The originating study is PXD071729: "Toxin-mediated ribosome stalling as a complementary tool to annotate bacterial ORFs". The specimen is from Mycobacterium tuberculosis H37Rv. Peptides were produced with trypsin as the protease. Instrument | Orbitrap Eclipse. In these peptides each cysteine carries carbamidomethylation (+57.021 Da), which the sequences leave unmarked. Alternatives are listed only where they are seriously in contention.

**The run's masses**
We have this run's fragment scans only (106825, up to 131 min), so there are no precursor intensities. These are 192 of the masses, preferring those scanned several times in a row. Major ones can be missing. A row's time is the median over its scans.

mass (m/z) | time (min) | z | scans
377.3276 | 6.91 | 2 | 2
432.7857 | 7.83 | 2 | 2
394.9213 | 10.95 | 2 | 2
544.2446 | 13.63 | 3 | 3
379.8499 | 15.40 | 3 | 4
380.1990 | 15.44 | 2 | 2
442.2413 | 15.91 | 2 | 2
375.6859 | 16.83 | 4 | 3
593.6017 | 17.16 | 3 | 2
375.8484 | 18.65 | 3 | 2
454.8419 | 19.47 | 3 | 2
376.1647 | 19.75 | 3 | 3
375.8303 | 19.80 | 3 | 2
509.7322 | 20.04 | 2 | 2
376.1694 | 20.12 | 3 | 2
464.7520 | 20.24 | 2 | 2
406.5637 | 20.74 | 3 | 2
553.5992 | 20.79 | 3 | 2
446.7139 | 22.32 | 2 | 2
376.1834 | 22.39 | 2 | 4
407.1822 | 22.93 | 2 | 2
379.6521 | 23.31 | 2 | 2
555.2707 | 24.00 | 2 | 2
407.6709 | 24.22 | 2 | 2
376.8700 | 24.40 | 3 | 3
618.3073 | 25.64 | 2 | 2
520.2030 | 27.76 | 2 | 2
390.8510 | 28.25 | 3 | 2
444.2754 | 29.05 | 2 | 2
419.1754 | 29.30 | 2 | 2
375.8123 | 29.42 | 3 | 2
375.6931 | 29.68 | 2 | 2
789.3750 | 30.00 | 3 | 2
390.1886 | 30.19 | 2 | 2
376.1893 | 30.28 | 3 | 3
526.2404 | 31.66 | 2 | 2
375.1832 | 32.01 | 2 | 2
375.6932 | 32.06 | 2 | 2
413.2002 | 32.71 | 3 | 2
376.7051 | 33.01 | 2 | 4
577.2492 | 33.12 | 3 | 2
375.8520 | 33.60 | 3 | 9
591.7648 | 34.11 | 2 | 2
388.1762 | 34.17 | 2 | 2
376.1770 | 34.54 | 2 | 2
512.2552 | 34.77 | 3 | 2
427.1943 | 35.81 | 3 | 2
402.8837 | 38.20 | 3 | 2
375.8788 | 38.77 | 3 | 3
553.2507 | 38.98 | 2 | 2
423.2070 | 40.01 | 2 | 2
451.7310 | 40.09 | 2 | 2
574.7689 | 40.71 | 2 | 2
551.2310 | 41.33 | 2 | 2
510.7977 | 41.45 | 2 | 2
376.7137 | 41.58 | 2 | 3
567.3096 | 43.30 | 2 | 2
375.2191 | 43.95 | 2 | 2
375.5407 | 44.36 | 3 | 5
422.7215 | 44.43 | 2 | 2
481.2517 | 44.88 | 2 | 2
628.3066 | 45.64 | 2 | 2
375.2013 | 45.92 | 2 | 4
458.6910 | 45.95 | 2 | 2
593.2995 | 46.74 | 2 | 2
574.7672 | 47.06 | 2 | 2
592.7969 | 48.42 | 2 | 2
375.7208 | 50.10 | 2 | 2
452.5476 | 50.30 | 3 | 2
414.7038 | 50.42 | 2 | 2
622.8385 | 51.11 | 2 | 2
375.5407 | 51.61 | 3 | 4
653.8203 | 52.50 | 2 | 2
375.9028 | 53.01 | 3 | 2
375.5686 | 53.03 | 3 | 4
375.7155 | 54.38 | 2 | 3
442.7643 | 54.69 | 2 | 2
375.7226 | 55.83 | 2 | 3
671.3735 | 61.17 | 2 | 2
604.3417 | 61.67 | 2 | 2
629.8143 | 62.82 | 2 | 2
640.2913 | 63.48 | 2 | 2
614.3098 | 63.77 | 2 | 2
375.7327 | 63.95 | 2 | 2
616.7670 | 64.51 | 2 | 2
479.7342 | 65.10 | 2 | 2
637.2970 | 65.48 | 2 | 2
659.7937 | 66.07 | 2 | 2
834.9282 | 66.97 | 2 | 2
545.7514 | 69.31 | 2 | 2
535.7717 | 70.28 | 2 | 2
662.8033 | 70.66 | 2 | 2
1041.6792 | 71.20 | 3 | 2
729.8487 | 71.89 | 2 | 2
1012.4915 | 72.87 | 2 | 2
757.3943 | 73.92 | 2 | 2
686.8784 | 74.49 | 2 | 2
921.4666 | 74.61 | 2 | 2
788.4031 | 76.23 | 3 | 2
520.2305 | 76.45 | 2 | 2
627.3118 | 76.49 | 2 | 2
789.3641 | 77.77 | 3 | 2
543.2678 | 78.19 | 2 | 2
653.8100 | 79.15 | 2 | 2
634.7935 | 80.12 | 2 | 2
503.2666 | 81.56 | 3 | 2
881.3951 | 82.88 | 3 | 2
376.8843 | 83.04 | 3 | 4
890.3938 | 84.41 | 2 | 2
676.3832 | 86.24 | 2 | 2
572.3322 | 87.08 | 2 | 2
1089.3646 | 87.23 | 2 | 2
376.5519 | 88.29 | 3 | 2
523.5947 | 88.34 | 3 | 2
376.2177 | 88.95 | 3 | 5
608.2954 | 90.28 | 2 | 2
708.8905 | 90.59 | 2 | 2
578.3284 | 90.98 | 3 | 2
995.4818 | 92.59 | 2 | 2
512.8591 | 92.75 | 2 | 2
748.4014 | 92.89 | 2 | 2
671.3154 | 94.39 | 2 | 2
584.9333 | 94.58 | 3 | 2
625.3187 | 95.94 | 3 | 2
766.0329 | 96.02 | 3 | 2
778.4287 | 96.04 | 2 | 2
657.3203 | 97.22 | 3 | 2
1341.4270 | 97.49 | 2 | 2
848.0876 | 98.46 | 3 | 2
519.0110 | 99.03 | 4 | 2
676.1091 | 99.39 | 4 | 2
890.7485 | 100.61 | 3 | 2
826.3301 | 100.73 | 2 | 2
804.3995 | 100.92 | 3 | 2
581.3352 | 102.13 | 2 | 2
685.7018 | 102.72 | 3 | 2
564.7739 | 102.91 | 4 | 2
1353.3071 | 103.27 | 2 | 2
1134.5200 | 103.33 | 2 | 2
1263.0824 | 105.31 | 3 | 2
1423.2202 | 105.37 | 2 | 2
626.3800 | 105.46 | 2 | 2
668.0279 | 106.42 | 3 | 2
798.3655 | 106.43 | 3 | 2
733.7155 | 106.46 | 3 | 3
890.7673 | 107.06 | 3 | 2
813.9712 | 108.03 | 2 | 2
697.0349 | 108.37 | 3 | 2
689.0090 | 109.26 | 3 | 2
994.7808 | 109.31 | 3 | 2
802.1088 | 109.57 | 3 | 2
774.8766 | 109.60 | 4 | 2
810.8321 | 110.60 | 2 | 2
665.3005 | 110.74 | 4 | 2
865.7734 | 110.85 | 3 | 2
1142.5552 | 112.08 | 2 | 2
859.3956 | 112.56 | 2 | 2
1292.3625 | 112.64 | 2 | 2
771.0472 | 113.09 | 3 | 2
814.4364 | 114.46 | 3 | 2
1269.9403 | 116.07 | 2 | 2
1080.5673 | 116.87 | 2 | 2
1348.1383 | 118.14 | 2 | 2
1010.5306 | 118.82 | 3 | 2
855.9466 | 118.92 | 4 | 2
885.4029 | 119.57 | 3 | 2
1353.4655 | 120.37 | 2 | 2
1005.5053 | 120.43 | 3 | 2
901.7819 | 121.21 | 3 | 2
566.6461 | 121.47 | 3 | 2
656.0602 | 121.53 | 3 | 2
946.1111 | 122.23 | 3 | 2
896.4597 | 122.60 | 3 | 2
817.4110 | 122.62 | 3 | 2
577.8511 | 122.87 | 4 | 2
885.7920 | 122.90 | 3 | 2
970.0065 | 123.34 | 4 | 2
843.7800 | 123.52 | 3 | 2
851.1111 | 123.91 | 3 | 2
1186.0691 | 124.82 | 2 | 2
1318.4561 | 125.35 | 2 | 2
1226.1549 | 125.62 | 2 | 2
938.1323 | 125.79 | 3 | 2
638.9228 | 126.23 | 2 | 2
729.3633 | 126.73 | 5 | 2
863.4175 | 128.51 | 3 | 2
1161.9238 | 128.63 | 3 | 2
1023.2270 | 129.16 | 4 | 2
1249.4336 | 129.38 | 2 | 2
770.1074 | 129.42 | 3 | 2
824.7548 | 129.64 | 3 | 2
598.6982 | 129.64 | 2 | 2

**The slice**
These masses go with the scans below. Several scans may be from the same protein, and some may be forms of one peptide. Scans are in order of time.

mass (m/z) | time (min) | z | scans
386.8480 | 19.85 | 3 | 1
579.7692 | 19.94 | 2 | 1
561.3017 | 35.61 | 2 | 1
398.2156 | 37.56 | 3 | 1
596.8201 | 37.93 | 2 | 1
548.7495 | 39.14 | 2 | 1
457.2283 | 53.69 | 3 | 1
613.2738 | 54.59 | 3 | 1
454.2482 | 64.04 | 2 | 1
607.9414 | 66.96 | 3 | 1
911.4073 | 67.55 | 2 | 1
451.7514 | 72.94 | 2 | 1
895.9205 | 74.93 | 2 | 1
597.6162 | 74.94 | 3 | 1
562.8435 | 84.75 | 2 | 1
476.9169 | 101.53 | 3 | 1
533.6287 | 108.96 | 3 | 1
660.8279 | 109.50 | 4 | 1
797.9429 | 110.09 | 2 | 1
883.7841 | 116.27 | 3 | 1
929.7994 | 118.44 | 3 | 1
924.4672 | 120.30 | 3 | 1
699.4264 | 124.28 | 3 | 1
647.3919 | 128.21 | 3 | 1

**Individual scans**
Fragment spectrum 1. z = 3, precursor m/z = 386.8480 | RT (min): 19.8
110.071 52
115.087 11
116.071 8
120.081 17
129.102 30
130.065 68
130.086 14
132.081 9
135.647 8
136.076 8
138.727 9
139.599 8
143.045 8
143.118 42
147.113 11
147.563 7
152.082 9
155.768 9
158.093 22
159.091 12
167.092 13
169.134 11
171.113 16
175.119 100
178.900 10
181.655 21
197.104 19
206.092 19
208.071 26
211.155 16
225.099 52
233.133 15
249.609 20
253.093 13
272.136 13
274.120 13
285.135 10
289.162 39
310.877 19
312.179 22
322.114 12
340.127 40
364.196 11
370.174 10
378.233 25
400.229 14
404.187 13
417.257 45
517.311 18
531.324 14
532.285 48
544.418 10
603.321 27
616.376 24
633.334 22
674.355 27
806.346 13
Peak assignments:
  147.113 y_1+
  417.257 y_3+
  532.285 y_4+
  633.334 y_5+
  225.099 b_2+
  340.127 b_3+
  129.102 y_1-H2O+
  130.086 y_1-NH3+
  400.229 y_3-NH3+
  322.114 b_3-H2O+
  197.104 a_2+
  110.071 immonium H
  159.091 immonium W
Rank 1: SHDWTDNRK (0.99)

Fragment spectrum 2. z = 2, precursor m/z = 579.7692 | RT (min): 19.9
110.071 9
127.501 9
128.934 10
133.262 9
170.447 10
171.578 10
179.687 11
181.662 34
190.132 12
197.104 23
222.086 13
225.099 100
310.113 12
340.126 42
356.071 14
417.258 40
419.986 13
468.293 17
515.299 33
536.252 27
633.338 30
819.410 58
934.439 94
The same neutral mass as scan 1, in a different charge state and at about the same time. Shared peaks include scan 1's b_2+, b_3+, y_3+ and y_5+.
Peak assignments:
  417.258 y_3+
  633.338 y_5+
  819.410 y_6+
  934.439 y_7+
  536.252 y_8++
  225.099 b_2+
  340.126 b_3+
  197.104 a_2+
  110.071 immonium H
Rank 1: SHDWTDNRK (0.99)

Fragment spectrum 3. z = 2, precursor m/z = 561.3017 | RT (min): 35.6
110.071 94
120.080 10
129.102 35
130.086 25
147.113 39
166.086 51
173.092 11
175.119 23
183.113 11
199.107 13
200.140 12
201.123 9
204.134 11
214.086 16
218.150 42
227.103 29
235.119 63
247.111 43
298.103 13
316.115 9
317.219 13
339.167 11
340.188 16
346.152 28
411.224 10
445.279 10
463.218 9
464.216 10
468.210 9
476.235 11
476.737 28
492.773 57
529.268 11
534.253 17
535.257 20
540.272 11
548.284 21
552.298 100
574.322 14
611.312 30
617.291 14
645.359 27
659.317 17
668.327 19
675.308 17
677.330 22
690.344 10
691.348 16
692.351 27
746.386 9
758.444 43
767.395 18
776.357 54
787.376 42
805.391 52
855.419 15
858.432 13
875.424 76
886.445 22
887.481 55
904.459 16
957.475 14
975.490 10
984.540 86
Peak assignments:
  147.113 y_1+
  218.150 y_2+
  317.219 y_3+
  445.279 y_4+
  574.322 y_5+
  645.359 y_6+
  758.444 y_7+
  887.481 y_8+
  984.540 y_9+
  492.773 y_9++
  235.119 b_2+
  548.284 b_5+
  677.330 b_6+
  339.167 b_6++
  805.391 b_7+
  904.459 b_8+
  975.490 b_9+
  129.102 y_1-H2O+
  130.086 y_1-NH3+
  200.140 y_2-H2O+
  201.123 y_2-NH3+
  346.152 b_3-H2O+
  659.317 b_6-H2O+
  787.376 b_7-H2O+
  886.445 b_8-H2O+
  957.475 b_9-H2O+
  552.298 parent-H2O++
  199.107 int(PE-CO)
  227.103 int(PE)
  340.188 int(PEL)
  411.224 int(PELA)
  540.272 int(PELAE)
  668.327 int(PELAEQ)
  110.071 immonium H
Rank 1: HPELAEQVAK (0.99)

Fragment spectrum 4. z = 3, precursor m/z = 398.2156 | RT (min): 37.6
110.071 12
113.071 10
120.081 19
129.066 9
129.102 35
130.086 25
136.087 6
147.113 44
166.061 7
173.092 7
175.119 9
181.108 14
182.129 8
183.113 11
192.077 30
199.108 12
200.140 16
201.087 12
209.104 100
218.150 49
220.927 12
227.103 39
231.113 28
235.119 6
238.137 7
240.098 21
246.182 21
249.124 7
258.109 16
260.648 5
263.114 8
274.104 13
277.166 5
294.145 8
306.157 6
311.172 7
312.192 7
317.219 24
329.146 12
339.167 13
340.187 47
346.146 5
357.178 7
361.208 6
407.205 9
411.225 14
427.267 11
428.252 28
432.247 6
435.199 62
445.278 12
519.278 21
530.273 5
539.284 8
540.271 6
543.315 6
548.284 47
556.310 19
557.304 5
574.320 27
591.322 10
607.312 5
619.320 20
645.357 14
Compared with scan 3, the neutral mass is about 71.04 Da heavier. Shared peaks include that scan's y_1+, y_2+, y_3+, y_4+, y_5+ and y_6+. Shifted by that mass: scan 3's b_2+ to 306.157 (b_3+ here), b_5+ to 619.320 (b_6+ here).
Peak assignments:
  147.113 y_1+
  218.150 y_2+
  317.219 y_3+
  445.278 y_4+
  574.320 y_5+
  645.357 y_6+
  209.104 b_2+
  306.157 b_3+
  435.199 b_4+
  548.284 b_5+
  619.320 b_6+
  129.102 y_1-H2O+
  130.086 y_1-NH3+
  200.140 y_2-H2O+
  427.267 y_4-H2O+
  428.252 y_4-NH3+
  556.310 y_5-H2O+
  530.273 b_5-H2O+
  181.108 a_2+
  407.205 a_4+
  591.322 a_6+
  173.092 int(AE-CO)
  199.108 int(PE-CO)
  201.087 int(AE)
  227.103 int(PE)
  235.119 int(HP)
  240.098 int(EQ-H2O)
  258.109 int(EQ)
  329.146 int(AEQ)
  339.167 int(EQV-H2O)
  340.187 int(PEL)
  357.178 int(EQV)
  411.225 int(PELA)
  540.271 int(PELAE)
  110.071 immonium H
Rank 1: AHPELAEQVAK (0.99)

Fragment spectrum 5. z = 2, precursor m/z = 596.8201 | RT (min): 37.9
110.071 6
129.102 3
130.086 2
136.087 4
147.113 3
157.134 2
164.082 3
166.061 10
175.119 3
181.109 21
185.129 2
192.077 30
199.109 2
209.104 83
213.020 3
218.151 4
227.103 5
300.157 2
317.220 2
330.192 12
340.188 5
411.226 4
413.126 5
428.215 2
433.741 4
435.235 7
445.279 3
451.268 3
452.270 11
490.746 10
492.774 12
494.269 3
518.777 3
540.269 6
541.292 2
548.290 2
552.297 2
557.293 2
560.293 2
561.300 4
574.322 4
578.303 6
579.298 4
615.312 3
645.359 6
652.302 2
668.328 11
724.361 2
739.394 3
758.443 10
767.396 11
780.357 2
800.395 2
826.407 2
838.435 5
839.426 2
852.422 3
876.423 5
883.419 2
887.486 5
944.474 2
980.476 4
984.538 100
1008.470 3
The same neutral mass as scan 4, in a different charge state and at about the same time. The peaks in common include scan 4's b_2+, b_5+, y_1+, y_2+, y_3+, y_4+, y_5+ and y_6+.
Peak assignments:
  147.113 y_1+
  218.151 y_2+
  317.220 y_3+
  445.279 y_4+
  574.322 y_5+
  645.359 y_6+
  758.443 y_7+
  887.486 y_8+
  984.538 y_9+
  492.774 y_9++
  561.300 y_10++
  209.104 b_2+
  548.290 b_5+
  876.423 b_8+
  129.102 y_1-H2O+
  130.086 y_1-NH3+
  557.293 y_5-NH3+
  552.297 y_10-H2O++
  181.109 a_2+
  199.109 int(PE-CO)
  227.103 int(PE)
  340.188 int(PEL)
  411.226 int(PELA)
  428.215 int(AEQV)
  540.269 int(PELAE)
  668.328 int(PELAEQ)
  110.071 immonium H
Rank 1: AHPELAEQVAK (0.99)
Probable co-eluting peptide: LADLQM[+15.9949]TQEK (2+, m/z 596.80): b_2+ 185.129, b_3+ 300.157, y_5+ 652.302, y_6+ 780.357, y_8+ 1008.470

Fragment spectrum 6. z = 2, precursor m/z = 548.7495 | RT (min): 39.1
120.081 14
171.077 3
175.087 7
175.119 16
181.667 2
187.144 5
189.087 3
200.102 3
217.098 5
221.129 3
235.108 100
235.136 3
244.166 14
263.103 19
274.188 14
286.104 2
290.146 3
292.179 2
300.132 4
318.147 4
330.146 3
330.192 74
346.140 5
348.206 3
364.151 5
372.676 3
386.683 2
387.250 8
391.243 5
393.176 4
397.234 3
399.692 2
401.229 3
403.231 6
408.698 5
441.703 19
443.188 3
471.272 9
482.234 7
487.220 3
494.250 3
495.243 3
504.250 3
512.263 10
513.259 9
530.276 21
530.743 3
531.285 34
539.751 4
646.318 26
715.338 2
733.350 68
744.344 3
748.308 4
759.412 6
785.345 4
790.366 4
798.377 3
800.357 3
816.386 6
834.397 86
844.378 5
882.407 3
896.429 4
Peak assignments:
  175.119 y_1+
  274.188 y_2+
  403.231 y_3+
  531.285 y_4+
  646.318 y_5+
  733.350 y_6+
  834.397 y_7+
  263.103 b_2+
  364.151 b_3+
  715.338 y_6-H2O+
  816.386 y_7-H2O+
  408.698 y_7-H2O++
  482.234 y_8-H2O++
  346.140 b_3-H2O+
  235.108 a_2+
  171.077 int(TS-H2O)
  189.087 int(TS)
  120.081 immonium F
Rank 1: DFTSDQEVR (0.99)

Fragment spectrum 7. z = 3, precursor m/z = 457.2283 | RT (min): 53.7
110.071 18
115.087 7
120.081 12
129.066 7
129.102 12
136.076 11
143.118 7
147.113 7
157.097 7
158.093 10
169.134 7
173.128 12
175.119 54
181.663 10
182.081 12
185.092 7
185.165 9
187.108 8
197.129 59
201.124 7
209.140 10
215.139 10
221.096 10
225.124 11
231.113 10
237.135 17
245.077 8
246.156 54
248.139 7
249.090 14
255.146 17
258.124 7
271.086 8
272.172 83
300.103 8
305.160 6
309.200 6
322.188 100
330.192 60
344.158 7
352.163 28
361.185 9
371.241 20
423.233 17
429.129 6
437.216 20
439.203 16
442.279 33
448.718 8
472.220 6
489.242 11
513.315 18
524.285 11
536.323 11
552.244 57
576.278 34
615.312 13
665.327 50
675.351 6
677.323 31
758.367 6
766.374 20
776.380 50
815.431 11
Peak assignments:
  175.119 y_1+
  246.156 y_2+
  361.185 y_3+
  489.242 y_4+
  576.278 y_5+
  677.323 y_6+
  158.093 y_1-NH3+
  344.158 y_3-NH3+
  472.220 y_4-NH3+
  448.718 y_8-NH3++
  225.124 b_2-H2O+
  675.351 b_6-H2O+
  215.139 a_2+
  352.163 int(DVH)
  110.071 immonium H
Rank 1: ELDVHVTSQDAR (0.99)

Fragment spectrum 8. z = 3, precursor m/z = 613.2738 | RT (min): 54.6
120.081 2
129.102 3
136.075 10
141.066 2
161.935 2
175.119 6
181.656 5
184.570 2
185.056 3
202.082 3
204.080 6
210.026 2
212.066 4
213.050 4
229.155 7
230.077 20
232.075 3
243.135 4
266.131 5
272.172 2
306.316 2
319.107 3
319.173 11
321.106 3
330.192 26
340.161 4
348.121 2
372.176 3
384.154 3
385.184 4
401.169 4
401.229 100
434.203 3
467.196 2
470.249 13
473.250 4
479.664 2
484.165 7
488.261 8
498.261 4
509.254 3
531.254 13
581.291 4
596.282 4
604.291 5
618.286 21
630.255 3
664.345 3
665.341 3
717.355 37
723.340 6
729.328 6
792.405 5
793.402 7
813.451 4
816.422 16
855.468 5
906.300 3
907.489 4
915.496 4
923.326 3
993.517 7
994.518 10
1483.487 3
Peak assignments:
  175.119 y_1+
  319.173 y_3+
  434.203 y_4+
  531.254 y_5+
  266.131 y_5++
  618.286 y_6+
  717.355 y_7+
  816.422 y_8+
  915.496 y_9+
  723.340 y_14++
  230.077 b_2+
  923.326 b_8+
  212.066 b_2-H2O+
  213.050 b_2-NH3+
  906.300 b_8-NH3+
  202.082 a_2+
  319.107 int(GNM[+15.9949])
  384.154 int(PDGN)
  630.255 int(PDGNM[+15.9949]V)
  136.075 immonium Y
Rank 1: DNYPDGNM[+15.9949]VVVSPDSGR (0.99)

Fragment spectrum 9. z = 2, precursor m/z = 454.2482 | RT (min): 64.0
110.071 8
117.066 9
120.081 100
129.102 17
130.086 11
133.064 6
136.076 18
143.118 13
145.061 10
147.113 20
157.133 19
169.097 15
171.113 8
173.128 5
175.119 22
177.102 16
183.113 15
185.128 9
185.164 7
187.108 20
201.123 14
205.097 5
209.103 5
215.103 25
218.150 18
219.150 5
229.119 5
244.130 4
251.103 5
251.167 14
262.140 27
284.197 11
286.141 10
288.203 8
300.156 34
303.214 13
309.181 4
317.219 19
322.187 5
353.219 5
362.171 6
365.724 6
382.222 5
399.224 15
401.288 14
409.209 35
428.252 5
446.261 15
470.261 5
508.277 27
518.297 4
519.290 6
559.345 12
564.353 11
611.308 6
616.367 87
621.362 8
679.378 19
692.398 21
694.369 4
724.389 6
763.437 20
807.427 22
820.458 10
Peak assignments:
  147.113 y_1+
  218.150 y_2+
  317.219 y_3+
  446.261 y_4+
  559.345 y_5+
  616.367 y_6+
  763.437 y_7+
  382.222 y_7++
  820.458 y_8+
  145.061 b_2+
  129.102 y_1-H2O+
  130.086 y_1-NH3+
  201.123 y_2-NH3+
  428.252 y_4-H2O+
  117.066 a_2+
  300.156 int(GLE)
  120.081 immonium F
Rank 1: SGFGLEVAK (0.99)
Probable co-eluting peptide: VDAIVFDK (2+, m/z 453.75): b_2+ 215.103, y_2+ 262.140, b_3+ 286.141, b_4+ 399.224, y_3+ 409.209, y_4+ 508.277, y_5+ 621.362, y_6+ 692.398, y_7+ 807.427

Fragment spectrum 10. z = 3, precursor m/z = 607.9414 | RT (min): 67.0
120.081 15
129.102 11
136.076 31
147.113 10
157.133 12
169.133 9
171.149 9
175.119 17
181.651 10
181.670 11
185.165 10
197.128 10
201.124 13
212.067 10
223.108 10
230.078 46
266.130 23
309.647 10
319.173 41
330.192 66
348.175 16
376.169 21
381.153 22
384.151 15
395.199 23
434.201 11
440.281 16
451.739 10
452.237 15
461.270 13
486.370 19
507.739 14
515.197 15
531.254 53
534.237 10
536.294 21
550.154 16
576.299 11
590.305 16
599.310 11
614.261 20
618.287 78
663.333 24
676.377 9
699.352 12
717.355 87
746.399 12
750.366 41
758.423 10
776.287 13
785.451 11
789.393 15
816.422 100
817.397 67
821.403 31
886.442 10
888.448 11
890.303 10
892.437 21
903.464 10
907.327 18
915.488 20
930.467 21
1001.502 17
Against scan 8, this peptide measures about 16.00 Da lighter. Recurring here: scan 8's y_3+, y_4+, y_5+, y_5++, y_6+, y_7+, y_8+ and y_9+. Moved by the same mass: that scan's b_8+ to 907.327.
Peak assignments:
  175.119 y_1+
  319.173 y_3+
  434.201 y_4+
  531.254 y_5+
  266.130 y_5++
  618.287 y_6+
  309.647 y_6++
  717.355 y_7+
  816.422 y_8+
  915.488 y_9+
  230.078 b_2+
  776.287 b_7+
  907.327 b_8+
  212.067 b_2-H2O+
  890.303 b_8-NH3+
  384.151 int(PDGN)
  515.197 int(PDGNM)
  614.261 int(PDGNMV)
  136.076 immonium Y
Rank 1: DNYPDGNMVVVSPDSGR (0.99)

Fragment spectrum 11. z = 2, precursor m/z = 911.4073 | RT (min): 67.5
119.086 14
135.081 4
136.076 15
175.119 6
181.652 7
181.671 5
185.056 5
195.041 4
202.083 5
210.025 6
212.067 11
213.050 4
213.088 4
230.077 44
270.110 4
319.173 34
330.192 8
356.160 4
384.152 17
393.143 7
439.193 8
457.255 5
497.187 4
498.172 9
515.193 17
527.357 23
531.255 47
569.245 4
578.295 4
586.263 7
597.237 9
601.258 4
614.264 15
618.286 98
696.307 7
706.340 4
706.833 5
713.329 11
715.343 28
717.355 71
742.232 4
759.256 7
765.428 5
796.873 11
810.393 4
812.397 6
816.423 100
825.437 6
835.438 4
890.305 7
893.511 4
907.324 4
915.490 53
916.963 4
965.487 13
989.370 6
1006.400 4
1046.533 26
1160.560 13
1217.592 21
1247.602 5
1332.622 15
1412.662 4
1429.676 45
The same neutral mass as scan 10, in a different charge state. Recurring here: that scan's b_8+, y_1+, y_3+, y_5+, y_6+, y_7+, y_8+ and y_9+.
Peak assignments:
  175.119 y_1+
  319.173 y_3+
  531.255 y_5+
  618.286 y_6+
  717.355 y_7+
  816.423 y_8+
  915.490 y_9+
  1046.533 y_10+
  1217.592 y_12+
  1332.622 y_13+
  1429.676 y_14+
  715.343 y_14++
  796.873 y_15++
  230.077 b_2+
  393.143 b_3+
  907.324 b_8+
  1006.400 b_9+
  601.258 y_6-NH3+
  1412.662 y_14-NH3+
  706.340 y_14-H2O++
  706.833 y_14-NH3++
  212.067 b_2-H2O+
  213.050 b_2-NH3+
  759.256 b_7-NH3+
  890.305 b_8-NH3+
  989.370 b_9-NH3+
  202.083 a_2+
  213.088 int(PD)
  270.110 int(PDG)
  384.152 int(PDGN)
  515.193 int(PDGNM)
  614.264 int(PDGNMV)
  136.076 immonium Y
Rank 1: DNYPDGNMVVVSPDSGR (0.99)

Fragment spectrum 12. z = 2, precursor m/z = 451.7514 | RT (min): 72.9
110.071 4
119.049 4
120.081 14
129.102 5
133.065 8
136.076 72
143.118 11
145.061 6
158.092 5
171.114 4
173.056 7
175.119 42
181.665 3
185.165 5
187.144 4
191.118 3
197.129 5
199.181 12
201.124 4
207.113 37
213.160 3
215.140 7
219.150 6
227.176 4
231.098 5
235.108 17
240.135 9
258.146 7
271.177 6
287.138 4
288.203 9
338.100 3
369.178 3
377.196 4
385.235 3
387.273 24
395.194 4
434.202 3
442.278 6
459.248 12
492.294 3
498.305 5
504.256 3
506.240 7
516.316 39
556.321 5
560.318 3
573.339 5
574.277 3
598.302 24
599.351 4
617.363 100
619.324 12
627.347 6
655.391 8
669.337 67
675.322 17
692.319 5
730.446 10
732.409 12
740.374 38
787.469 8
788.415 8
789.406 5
Peak assignments:
  175.119 y_1+
  288.203 y_2+
  387.273 y_3+
  516.316 y_4+
  617.363 y_5+
  730.446 y_6+
  787.469 y_7+
  173.056 b_2+
  158.092 y_1-NH3+
  271.177 y_2-NH3+
  498.305 y_4-H2O+
  599.351 y_5-H2O+
  385.235 y_7-H2O++
  369.178 b_4-H2O+
  145.061 a_2+
  258.146 a_3+
Rank 1: N[+0.9840]GLTEVLR (0.99)

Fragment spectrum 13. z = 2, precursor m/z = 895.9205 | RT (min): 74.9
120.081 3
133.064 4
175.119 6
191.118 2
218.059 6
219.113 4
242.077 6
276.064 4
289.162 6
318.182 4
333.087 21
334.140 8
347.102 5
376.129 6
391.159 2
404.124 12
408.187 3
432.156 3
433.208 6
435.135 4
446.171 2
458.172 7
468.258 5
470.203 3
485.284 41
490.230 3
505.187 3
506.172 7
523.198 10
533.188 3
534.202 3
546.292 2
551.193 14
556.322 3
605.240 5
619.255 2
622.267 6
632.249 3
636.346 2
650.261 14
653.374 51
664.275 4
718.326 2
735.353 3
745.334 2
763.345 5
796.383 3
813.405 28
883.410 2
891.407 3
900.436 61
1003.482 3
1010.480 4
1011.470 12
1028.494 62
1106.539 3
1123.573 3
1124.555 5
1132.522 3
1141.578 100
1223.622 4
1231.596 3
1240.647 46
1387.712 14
Peak assignments:
  175.119 y_1+
  289.162 y_2+
  485.284 y_4+
  556.322 y_5+
  653.374 y_6+
  813.405 y_7+
  900.436 y_8+
  1028.494 y_9+
  1141.578 y_10+
  1240.647 y_11+
  1387.712 y_12+
  218.059 b_2+
  333.087 b_3+
  404.124 b_4+
  551.193 b_5+
  650.261 b_6+
  763.345 b_7+
  891.407 b_8+
  468.258 y_4-NH3+
  636.346 y_6-NH3+
  796.383 y_7-NH3+
  883.410 y_8-NH3+
  1010.480 y_9-H2O+
  1011.470 y_9-NH3+
  1123.573 y_10-H2O+
  1124.555 y_10-NH3+
  1223.622 y_11-NH3+
  632.249 b_6-H2O+
  745.334 b_7-H2O+
  376.129 a_4+
  523.198 a_5+
  622.267 a_6+
  735.353 a_7+
  191.118 int(AF-CO)
  219.113 int(AF)
  276.064 int(CD)
  318.182 int(AFV)
  334.140 int(DAF)
  347.102 int(CDA)
  433.208 int(DAFV)
  120.081 immonium F
Rank 1: GCDAFVLQSCPAPVNR (0.99)

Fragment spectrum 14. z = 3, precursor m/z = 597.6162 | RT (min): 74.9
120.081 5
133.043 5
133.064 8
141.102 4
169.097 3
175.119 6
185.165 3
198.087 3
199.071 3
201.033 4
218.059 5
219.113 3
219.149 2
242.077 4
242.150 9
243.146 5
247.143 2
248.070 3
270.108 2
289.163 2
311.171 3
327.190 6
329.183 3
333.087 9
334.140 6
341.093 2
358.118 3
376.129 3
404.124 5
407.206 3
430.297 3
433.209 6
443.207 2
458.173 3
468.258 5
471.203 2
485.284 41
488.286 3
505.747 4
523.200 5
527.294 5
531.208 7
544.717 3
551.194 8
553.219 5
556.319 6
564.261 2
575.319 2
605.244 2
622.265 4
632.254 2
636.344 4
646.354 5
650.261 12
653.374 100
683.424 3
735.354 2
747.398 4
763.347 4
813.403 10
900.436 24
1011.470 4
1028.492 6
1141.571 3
The same neutral mass as scan 13, in a different charge state and at about the same time. Recurring here: scan 13's y_2+, y_4+, y_5+, y_6+, y_7+, y_8+, y_9+ and y_10+.
Peak assignments:
  175.119 y_1+
  289.163 y_2+
  485.284 y_4+
  243.146 y_4++
  556.319 y_5+
  653.374 y_6+
  327.190 y_6++
  813.403 y_7+
  407.206 y_7++
  900.436 y_8+
  1028.492 y_9+
  1141.571 y_10+
  218.059 b_2+
  333.087 b_3+
  404.124 b_4+
  551.194 b_5+
  650.261 b_6+
  763.347 b_7+
  468.258 y_4-NH3+
  636.344 y_6-NH3+
  1011.470 y_9-NH3+
  505.747 y_9-H2O++
  632.254 b_6-H2O+
  376.129 a_4+
  523.200 a_5+
  622.265 a_6+
  735.354 a_7+
  141.102 int(PA-CO)
  169.097 int(PA)
  219.113 int(AF)
  219.149 int(FV-CO)
  242.150 int(LQ)
  247.143 int(FV)
  248.070 int(SC)
  311.171 int(PVN)
  329.183 int(LQS)
  334.140 int(DAF)
  433.209 int(DAFV)
  488.286 int(FVLQ)
  120.081 immonium F
  133.043 immonium C(cam)
Rank 1: GCDAFVLQSCPAPVNR (0.99)

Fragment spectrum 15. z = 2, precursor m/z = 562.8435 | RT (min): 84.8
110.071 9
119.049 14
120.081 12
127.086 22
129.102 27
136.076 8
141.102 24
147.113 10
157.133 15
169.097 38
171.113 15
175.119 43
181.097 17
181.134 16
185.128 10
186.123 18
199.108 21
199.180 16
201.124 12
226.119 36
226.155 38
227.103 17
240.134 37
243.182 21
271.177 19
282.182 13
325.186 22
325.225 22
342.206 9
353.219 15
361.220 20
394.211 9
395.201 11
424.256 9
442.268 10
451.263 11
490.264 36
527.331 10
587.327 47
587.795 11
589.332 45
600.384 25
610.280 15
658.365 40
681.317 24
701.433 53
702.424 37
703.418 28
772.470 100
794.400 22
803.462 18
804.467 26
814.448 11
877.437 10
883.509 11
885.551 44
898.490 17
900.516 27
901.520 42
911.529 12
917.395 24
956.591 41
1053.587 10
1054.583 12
Peak assignments:
  175.119 y_1+
  600.384 y_6+
  701.433 y_7+
  772.470 y_8+
  885.551 y_9+
  956.591 y_10+
  527.331 y_11++
  169.097 b_2+
  240.134 b_3+
  353.219 b_4+
  424.256 b_5+
  141.102 a_2+
  325.225 a_4+
  282.182 int(PAI)
Rank 1: APAIATGLALAR (0.99)

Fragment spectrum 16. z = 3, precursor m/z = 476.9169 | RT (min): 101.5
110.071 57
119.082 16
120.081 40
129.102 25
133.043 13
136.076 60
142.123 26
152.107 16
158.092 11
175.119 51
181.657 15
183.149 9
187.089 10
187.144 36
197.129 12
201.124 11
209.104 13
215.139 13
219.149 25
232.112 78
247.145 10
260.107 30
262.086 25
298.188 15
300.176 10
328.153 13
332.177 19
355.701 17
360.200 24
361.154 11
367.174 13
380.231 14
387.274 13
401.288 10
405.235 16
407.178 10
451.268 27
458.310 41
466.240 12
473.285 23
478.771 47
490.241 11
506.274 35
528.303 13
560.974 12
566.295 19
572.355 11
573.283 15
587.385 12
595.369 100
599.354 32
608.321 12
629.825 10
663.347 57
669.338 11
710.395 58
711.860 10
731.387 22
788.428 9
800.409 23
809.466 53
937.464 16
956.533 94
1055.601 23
Peak assignments:
  175.119 y_1+
  506.274 y_4+
  669.338 y_5+
  215.139 b_2+
  158.092 y_1-NH3+
  197.129 b_2-H2O+
  187.144 a_2+
  120.081 immonium F
  136.076 immonium Y
Rank 1: ITAVMPFYPYAR (0.90)
Probable co-eluting peptide: LTCVFVDHGLLR (3+, m/z 477.26): y_3+ 401.288, y_4+ 458.310, y_5+ 595.369, y_6+ 710.395, y_7+ 809.466, y_8+ 956.533, y_9+ 1055.601

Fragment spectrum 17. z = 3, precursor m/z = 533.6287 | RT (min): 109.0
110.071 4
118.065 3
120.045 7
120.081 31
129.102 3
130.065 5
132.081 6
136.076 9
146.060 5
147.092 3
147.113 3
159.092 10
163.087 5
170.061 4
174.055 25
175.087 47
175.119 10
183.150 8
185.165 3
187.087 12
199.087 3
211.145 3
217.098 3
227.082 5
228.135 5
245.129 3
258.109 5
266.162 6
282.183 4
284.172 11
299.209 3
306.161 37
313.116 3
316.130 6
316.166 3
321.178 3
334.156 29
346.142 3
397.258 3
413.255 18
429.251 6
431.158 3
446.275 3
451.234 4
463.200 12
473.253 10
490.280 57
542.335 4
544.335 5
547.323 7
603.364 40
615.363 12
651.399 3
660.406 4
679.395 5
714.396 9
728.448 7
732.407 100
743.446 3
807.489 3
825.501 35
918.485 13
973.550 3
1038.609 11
Peak assignments:
  147.113 y_1+
  284.172 y_2+
  397.258 y_3+
  615.363 y_5+
  728.448 y_6+
  825.501 y_7+
  413.255 y_7++
  1038.609 y_10+
  129.102 y_1-H2O+
  266.162 y_2-H2O+
  603.364 y_12-NH3++
  163.087 a_1+
  228.135 int(LGG)
  258.109 int(ADA)
  282.183 int(PLA)
  429.251 int(PLAF)
  542.335 int(PLAFI)
  679.395 int(PLAFIH)
  110.071 immonium H
  120.081 immonium F
  159.092 immonium W
Rank 1: W[+3.9949]ADALGGVPLAFIHK (0.75)

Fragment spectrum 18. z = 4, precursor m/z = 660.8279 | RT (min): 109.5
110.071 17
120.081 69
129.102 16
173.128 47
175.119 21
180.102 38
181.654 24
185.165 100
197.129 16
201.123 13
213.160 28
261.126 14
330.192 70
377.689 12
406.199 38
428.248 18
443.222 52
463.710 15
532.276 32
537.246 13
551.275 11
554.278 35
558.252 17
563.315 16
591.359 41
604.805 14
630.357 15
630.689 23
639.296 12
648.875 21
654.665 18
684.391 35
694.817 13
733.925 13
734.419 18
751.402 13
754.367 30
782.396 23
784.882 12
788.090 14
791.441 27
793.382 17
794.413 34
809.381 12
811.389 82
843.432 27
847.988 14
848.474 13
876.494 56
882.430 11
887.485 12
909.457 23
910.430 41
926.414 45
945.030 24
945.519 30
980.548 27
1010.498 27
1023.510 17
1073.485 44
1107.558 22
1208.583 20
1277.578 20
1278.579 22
Peak assignments:
  175.119 y_1+
  443.222 y_3+
  558.252 y_4+
  754.367 y_6+
  377.689 y_6++
  811.389 y_7+
  406.199 y_7++
  926.414 y_8+
  463.710 y_8++
  1073.485 y_9+
  537.246 y_9++
  1277.578 y_11+
  639.296 y_11++
  213.160 b_2+
  793.382 y_7-H2O+
  185.165 a_2+
  110.071 immonium H
  120.081 immonium F
  1278.579 y_11+ iso1
Rank 1: IVTVDLHTDQIQGFFDGPVDHMR (0.90)

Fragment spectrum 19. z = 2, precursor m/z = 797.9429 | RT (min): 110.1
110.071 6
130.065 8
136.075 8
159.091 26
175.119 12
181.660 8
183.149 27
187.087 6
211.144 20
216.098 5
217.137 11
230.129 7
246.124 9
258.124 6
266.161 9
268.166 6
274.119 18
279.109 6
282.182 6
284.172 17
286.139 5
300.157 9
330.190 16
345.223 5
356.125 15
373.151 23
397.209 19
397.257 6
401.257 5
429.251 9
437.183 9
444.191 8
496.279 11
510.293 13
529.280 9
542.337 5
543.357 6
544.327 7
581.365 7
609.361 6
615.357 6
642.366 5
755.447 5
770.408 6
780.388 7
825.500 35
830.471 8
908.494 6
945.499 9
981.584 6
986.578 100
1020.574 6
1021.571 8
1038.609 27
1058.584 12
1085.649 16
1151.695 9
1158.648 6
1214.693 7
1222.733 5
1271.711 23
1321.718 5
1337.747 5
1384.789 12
Peak assignments:
  284.172 y_2+
  397.257 y_3+
  544.327 y_4+
  615.357 y_5+
  825.500 y_7+
  981.584 y_9+
  1038.609 y_10+
  1151.695 y_11+
  1222.733 y_12+
  1337.747 y_13+
  258.124 b_2+
  373.151 b_3+
  444.191 b_4+
  266.161 y_2-H2O+
  230.129 a_2+
  282.182 int(PLA)
  300.157 int(DAL)
  429.251 int(PLAF)
  542.337 int(PLAFI)
  110.071 immonium H
  159.091 immonium W
Rank 1: WADALGGVPLAFIHK (0.99)
Probable co-eluting peptide: LPLGEVPGQVFIGLR (2+, m/z 797.97): y_1+ 175.119, b_2+ 211.144, y_3+ 345.223, b_5+ 510.293, b_6+ 609.361, y_9+ 986.578, y_10+ 1085.649, y_11+ 1214.693, y_12+ 1271.711, y_13+ 1384.789

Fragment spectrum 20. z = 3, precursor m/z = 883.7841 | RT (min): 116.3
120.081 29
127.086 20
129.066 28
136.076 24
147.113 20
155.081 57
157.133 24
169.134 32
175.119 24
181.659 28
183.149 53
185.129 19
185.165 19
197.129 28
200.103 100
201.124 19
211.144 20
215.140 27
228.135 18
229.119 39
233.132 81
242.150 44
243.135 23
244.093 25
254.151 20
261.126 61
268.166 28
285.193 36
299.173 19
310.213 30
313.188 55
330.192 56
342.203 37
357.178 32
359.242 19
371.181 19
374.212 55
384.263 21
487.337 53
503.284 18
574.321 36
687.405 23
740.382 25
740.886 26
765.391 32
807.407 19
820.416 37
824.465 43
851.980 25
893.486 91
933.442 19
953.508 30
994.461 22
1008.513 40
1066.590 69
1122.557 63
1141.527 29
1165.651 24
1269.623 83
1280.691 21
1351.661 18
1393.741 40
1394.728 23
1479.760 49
Peak assignments:
  147.113 y_1+
  487.337 y_4+
  893.486 y_8+
  1008.513 y_9+
  1122.557 y_10+
  1269.623 y_11+
  1479.760 y_13+
  740.382 y_13++
  129.066 b_2+
  200.103 b_3+
  313.188 b_4+
  285.193 a_4+
  342.203 int(LVE)
  357.178 int(LQD)
  120.081 immonium F
  740.886 y_13++ iso1
Rank 1: GAALVEILQDCPIFNDGSFDALRK (0.90)
Probable co-eluting peptide: M[+15.9949]LLNNVLEHLAENLK (2+, m/z 883.98): b_2+ 261.126, b_3+ 374.212, y_4+ 503.284, y_5+ 574.321, y_6+ 687.405, y_7+ 824.465, y_8+ 953.508, y_9+ 1066.590, y_12+ 1393.741

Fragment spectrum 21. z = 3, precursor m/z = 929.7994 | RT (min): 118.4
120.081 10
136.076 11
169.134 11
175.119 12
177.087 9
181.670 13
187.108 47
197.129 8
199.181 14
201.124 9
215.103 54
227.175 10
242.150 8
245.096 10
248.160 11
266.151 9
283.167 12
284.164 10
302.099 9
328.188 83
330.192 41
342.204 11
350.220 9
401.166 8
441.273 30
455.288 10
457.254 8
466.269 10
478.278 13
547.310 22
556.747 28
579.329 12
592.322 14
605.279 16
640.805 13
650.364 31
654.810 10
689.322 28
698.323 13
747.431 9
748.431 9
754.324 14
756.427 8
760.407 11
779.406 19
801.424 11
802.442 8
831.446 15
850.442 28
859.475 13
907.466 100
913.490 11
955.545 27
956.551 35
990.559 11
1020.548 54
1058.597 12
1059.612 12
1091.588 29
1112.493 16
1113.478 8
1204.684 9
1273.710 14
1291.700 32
Peak assignments:
  175.119 y_1+
  478.278 y_4+
  579.329 y_5+
  650.364 y_6+
  779.406 y_7+
  850.442 y_8+
  907.466 y_9+
  1020.548 y_10+
  1091.588 y_11+
  1291.700 y_13+
  242.150 int(ALG)
  120.081 immonium F
Rank 1: STPM[+15.9949]GSLDHPFNPVSLALGAEATFVGR (0.90)

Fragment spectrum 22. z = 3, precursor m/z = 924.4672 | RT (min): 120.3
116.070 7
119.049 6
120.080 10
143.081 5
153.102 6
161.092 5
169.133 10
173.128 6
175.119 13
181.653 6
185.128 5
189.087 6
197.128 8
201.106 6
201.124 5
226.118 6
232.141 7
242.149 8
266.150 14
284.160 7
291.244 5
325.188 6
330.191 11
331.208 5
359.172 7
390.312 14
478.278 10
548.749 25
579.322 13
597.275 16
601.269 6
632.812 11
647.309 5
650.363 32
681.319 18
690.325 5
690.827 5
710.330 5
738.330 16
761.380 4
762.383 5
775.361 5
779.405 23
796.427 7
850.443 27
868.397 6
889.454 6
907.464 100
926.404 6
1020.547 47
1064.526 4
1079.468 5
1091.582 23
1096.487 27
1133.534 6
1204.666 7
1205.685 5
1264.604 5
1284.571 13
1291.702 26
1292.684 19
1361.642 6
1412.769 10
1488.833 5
Relative to scan 21, this peptide measures about 16.00 Da lighter. Recurring here: that scan's y_5+, y_6+, y_7+, y_8+, y_9+, y_10+, y_11+ and y_13+.
Peak assignments:
  175.119 y_1+
  232.141 y_2+
  331.208 y_3+
  478.278 y_4+
  579.322 y_5+
  650.363 y_6+
  779.405 y_7+
  850.443 y_8+
  907.464 y_9+
  1020.547 y_10+
  1091.582 y_11+
  1204.666 y_12+
  1291.702 y_13+
  189.087 b_2+
  926.404 b_9+
  1284.571 b_12+
  762.383 y_7-NH3+
  889.454 y_9-H2O+
  775.361 b_15-H2O++
  161.092 a_2+
  169.133 int(PV-CO)
  173.128 int(SL-CO)
  185.128 int(LA)
  197.128 int(PV)
  201.124 int(SL)
  242.149 int(ALG)
  266.150 int(PVS-H2O)
  284.160 int(PVS)
  359.172 int(PFN)
  601.269 int(PMGSLD)
  120.080 immonium F
Rank 1: STPMGSLDHPFNPVSLALGAEATFVGR (0.99)

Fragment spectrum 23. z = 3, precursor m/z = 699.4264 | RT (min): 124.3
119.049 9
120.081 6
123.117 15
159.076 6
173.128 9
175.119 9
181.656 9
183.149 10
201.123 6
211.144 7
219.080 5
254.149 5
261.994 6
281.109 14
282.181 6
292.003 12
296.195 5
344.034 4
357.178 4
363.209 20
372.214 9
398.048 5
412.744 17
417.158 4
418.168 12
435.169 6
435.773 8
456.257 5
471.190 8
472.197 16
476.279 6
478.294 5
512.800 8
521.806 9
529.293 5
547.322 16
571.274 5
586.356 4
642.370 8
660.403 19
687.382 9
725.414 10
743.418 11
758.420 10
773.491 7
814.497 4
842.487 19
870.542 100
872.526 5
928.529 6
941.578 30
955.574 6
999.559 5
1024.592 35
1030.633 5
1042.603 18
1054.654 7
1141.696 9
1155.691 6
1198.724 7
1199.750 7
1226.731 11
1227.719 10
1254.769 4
Peak assignments:
  175.119 y_1+
  476.279 y_4+
  547.322 y_5+
  660.403 y_6+
  773.491 y_7+
  870.542 y_8+
  435.773 y_8++
  941.578 y_9+
  1054.654 y_10+
  1141.696 y_11+
  1254.769 y_12+
  529.293 b_4+
  642.370 b_5+
  743.418 b_6+
  372.214 b_6++
  842.487 b_7+
  955.574 b_8+
  478.294 b_8++
  1042.603 b_9+
  521.806 b_9++
  1155.691 b_10+
  1226.731 b_11+
  725.414 b_6-H2O+
  363.209 b_6-H2O++
  412.744 b_7-H2O++
  1024.592 b_9-H2O+
  512.800 b_9-H2O++
  814.497 a_7+
  1198.724 a_11+
  159.076 int(AS)
  173.128 int(TV-CO)
  183.149 int(PL-CO)
  201.123 int(TV)
  211.144 int(PL)
  282.181 int(IAP)
  120.081 immonium F
Rank 1: RFPQLTVLSIAPLLASTIR (0.99)
Probable co-eluting peptide: DAADVVVIGTGVAGLAAALAADR (3+, m/z 699.39): b_6+ 571.274, y_7+ 687.382, y_8+ 758.420, y_11+ 999.559

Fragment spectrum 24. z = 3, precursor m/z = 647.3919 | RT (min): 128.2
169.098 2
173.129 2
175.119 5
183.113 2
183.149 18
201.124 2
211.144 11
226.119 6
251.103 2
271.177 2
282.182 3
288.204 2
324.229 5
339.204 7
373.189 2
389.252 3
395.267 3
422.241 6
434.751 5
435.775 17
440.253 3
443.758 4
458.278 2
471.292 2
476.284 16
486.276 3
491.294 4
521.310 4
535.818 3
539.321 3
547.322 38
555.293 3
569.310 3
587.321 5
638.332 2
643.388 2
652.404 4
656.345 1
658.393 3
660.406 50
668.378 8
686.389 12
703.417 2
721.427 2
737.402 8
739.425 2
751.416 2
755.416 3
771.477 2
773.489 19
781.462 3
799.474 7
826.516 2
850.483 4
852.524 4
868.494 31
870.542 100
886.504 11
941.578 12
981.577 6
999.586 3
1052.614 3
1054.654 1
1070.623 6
Against scan 23, the neutral mass is about 156.10 Da lighter. Shared peaks include scan 23's y_1+, y_4+, y_5+, y_6+, y_7+, y_8+, y_8++ and y_9+. Moved by the same mass: that scan's b_4+ to 373.189 (b_3+ here), b_5+ to 486.276 (b_4+ here), b_6+ to 587.321 (b_5+ here), b_7+ to 686.389 (b_6+ here), b_8+ to 799.474 (b_7+ here).
Peak assignments:
  175.119 y_1+
  288.204 y_2+
  389.252 y_3+
  476.284 y_4+
  547.322 y_5+
  660.406 y_6+
  773.489 y_7+
  870.542 y_8+
  435.775 y_8++
  941.578 y_9+
  471.292 y_9++
  373.189 b_3+
  486.276 b_4+
  587.321 b_5+
  686.389 b_6+
  799.474 b_7+
  886.504 b_8+
  999.586 b_9+
  1070.623 b_10+
  271.177 y_2-NH3+
  458.278 y_4-H2O+
  852.524 y_8-H2O+
  569.310 b_5-H2O+
  668.378 b_6-H2O+
  781.462 b_7-H2O+
  868.494 b_8-H2O+
  981.577 b_9-H2O+
  1052.614 b_10-H2O+
  658.393 a_6+
  771.477 a_7+
  169.098 int(AP)
  173.129 int(TV-CO)
  183.113 int(TV-H2O)
  183.149 int(PL-CO)
  201.124 int(TV)
  211.144 int(PL)
  226.119 int(PQ)
  282.182 int(IAP)
  324.229 int(PLL)
  339.204 int(PQL)
  395.267 int(IAPL)
  440.253 int(PQLT)
  539.321 int(PQLTV)
  652.404 int(PQLTVL)
Rank 1: FPQLTVLSIAPLLASTIR (0.99)

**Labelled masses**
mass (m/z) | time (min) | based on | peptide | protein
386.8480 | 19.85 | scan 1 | SHDWTDNRK | prs
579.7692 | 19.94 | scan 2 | SHDWTDNRK | prs
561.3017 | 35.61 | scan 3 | HPELAEQVAK | prs
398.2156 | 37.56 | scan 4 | AHPELAEQVAK | prs
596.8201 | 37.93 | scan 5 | AHPELAEQVAK | prs
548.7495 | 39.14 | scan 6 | DFTSDQEVR | korB
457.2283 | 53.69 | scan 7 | ELDVHVTSQDAR | prs
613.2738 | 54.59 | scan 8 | DNYPDGNM[+15.9949]VVVSPDSGR | prs
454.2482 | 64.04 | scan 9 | SGFGLEVAK | korB
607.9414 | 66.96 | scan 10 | DNYPDGNMVVVSPDSGR | prs
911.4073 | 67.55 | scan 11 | DNYPDGNMVVVSPDSGR | prs
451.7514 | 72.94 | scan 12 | N[+0.9840]GLTEVLR | korB
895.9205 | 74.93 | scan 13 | GCDAFVLQSCPAPVNR | prs
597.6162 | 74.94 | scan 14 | GCDAFVLQSCPAPVNR | prs
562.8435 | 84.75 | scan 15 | APAIATGLALAR | korB
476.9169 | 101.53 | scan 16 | ITAVMPFYPYAR | prs
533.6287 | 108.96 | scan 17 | W[+3.9949]ADALGGVPLAFIHK (uncertain) | prs, if the peptide is right
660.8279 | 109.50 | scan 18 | IVTVDLHTDQIQGFFDGPVDHMR | prs
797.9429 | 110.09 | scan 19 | WADALGGVPLAFIHK | prs
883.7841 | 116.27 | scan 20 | GAALVEILQDCPIFNDGSFDALRK | korB
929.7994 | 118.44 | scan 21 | STPM[+15.9949]GSLDHPFNPVSLALGAEATFVGR | korB
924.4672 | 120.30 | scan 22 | STPMGSLDHPFNPVSLALGAEATFVGR | korB
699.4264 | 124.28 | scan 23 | RFPQLTVLSIAPLLASTIR | prs
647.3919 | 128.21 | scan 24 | FPQLTVLSIAPLLASTIR | prs

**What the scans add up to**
- Scans 1, 2, 3, 4, 5, 7, 8, 10, 11, 13, 14, 16, 18, 19, 23 and 24: 11 peptides of Ribose-phosphate pyrophosphokinase (prs, P9WKE3). These scans cover residues 2-10, 19-41, 58-73, 93-104, 132-154, 165-181, 188-202 and 292-310 of its 326 residues. Scan 17 may belong here too.
- Scans 6, 9, 12, 15, 20, 21 and 22: 6 peptides of 2-oxoglutarate oxidoreductase subunit KorB (korB, O53181). These scans cover residues 46-54, 110-121, 182-208, 215-222, 229-252 and 281-289 of its 373 residues.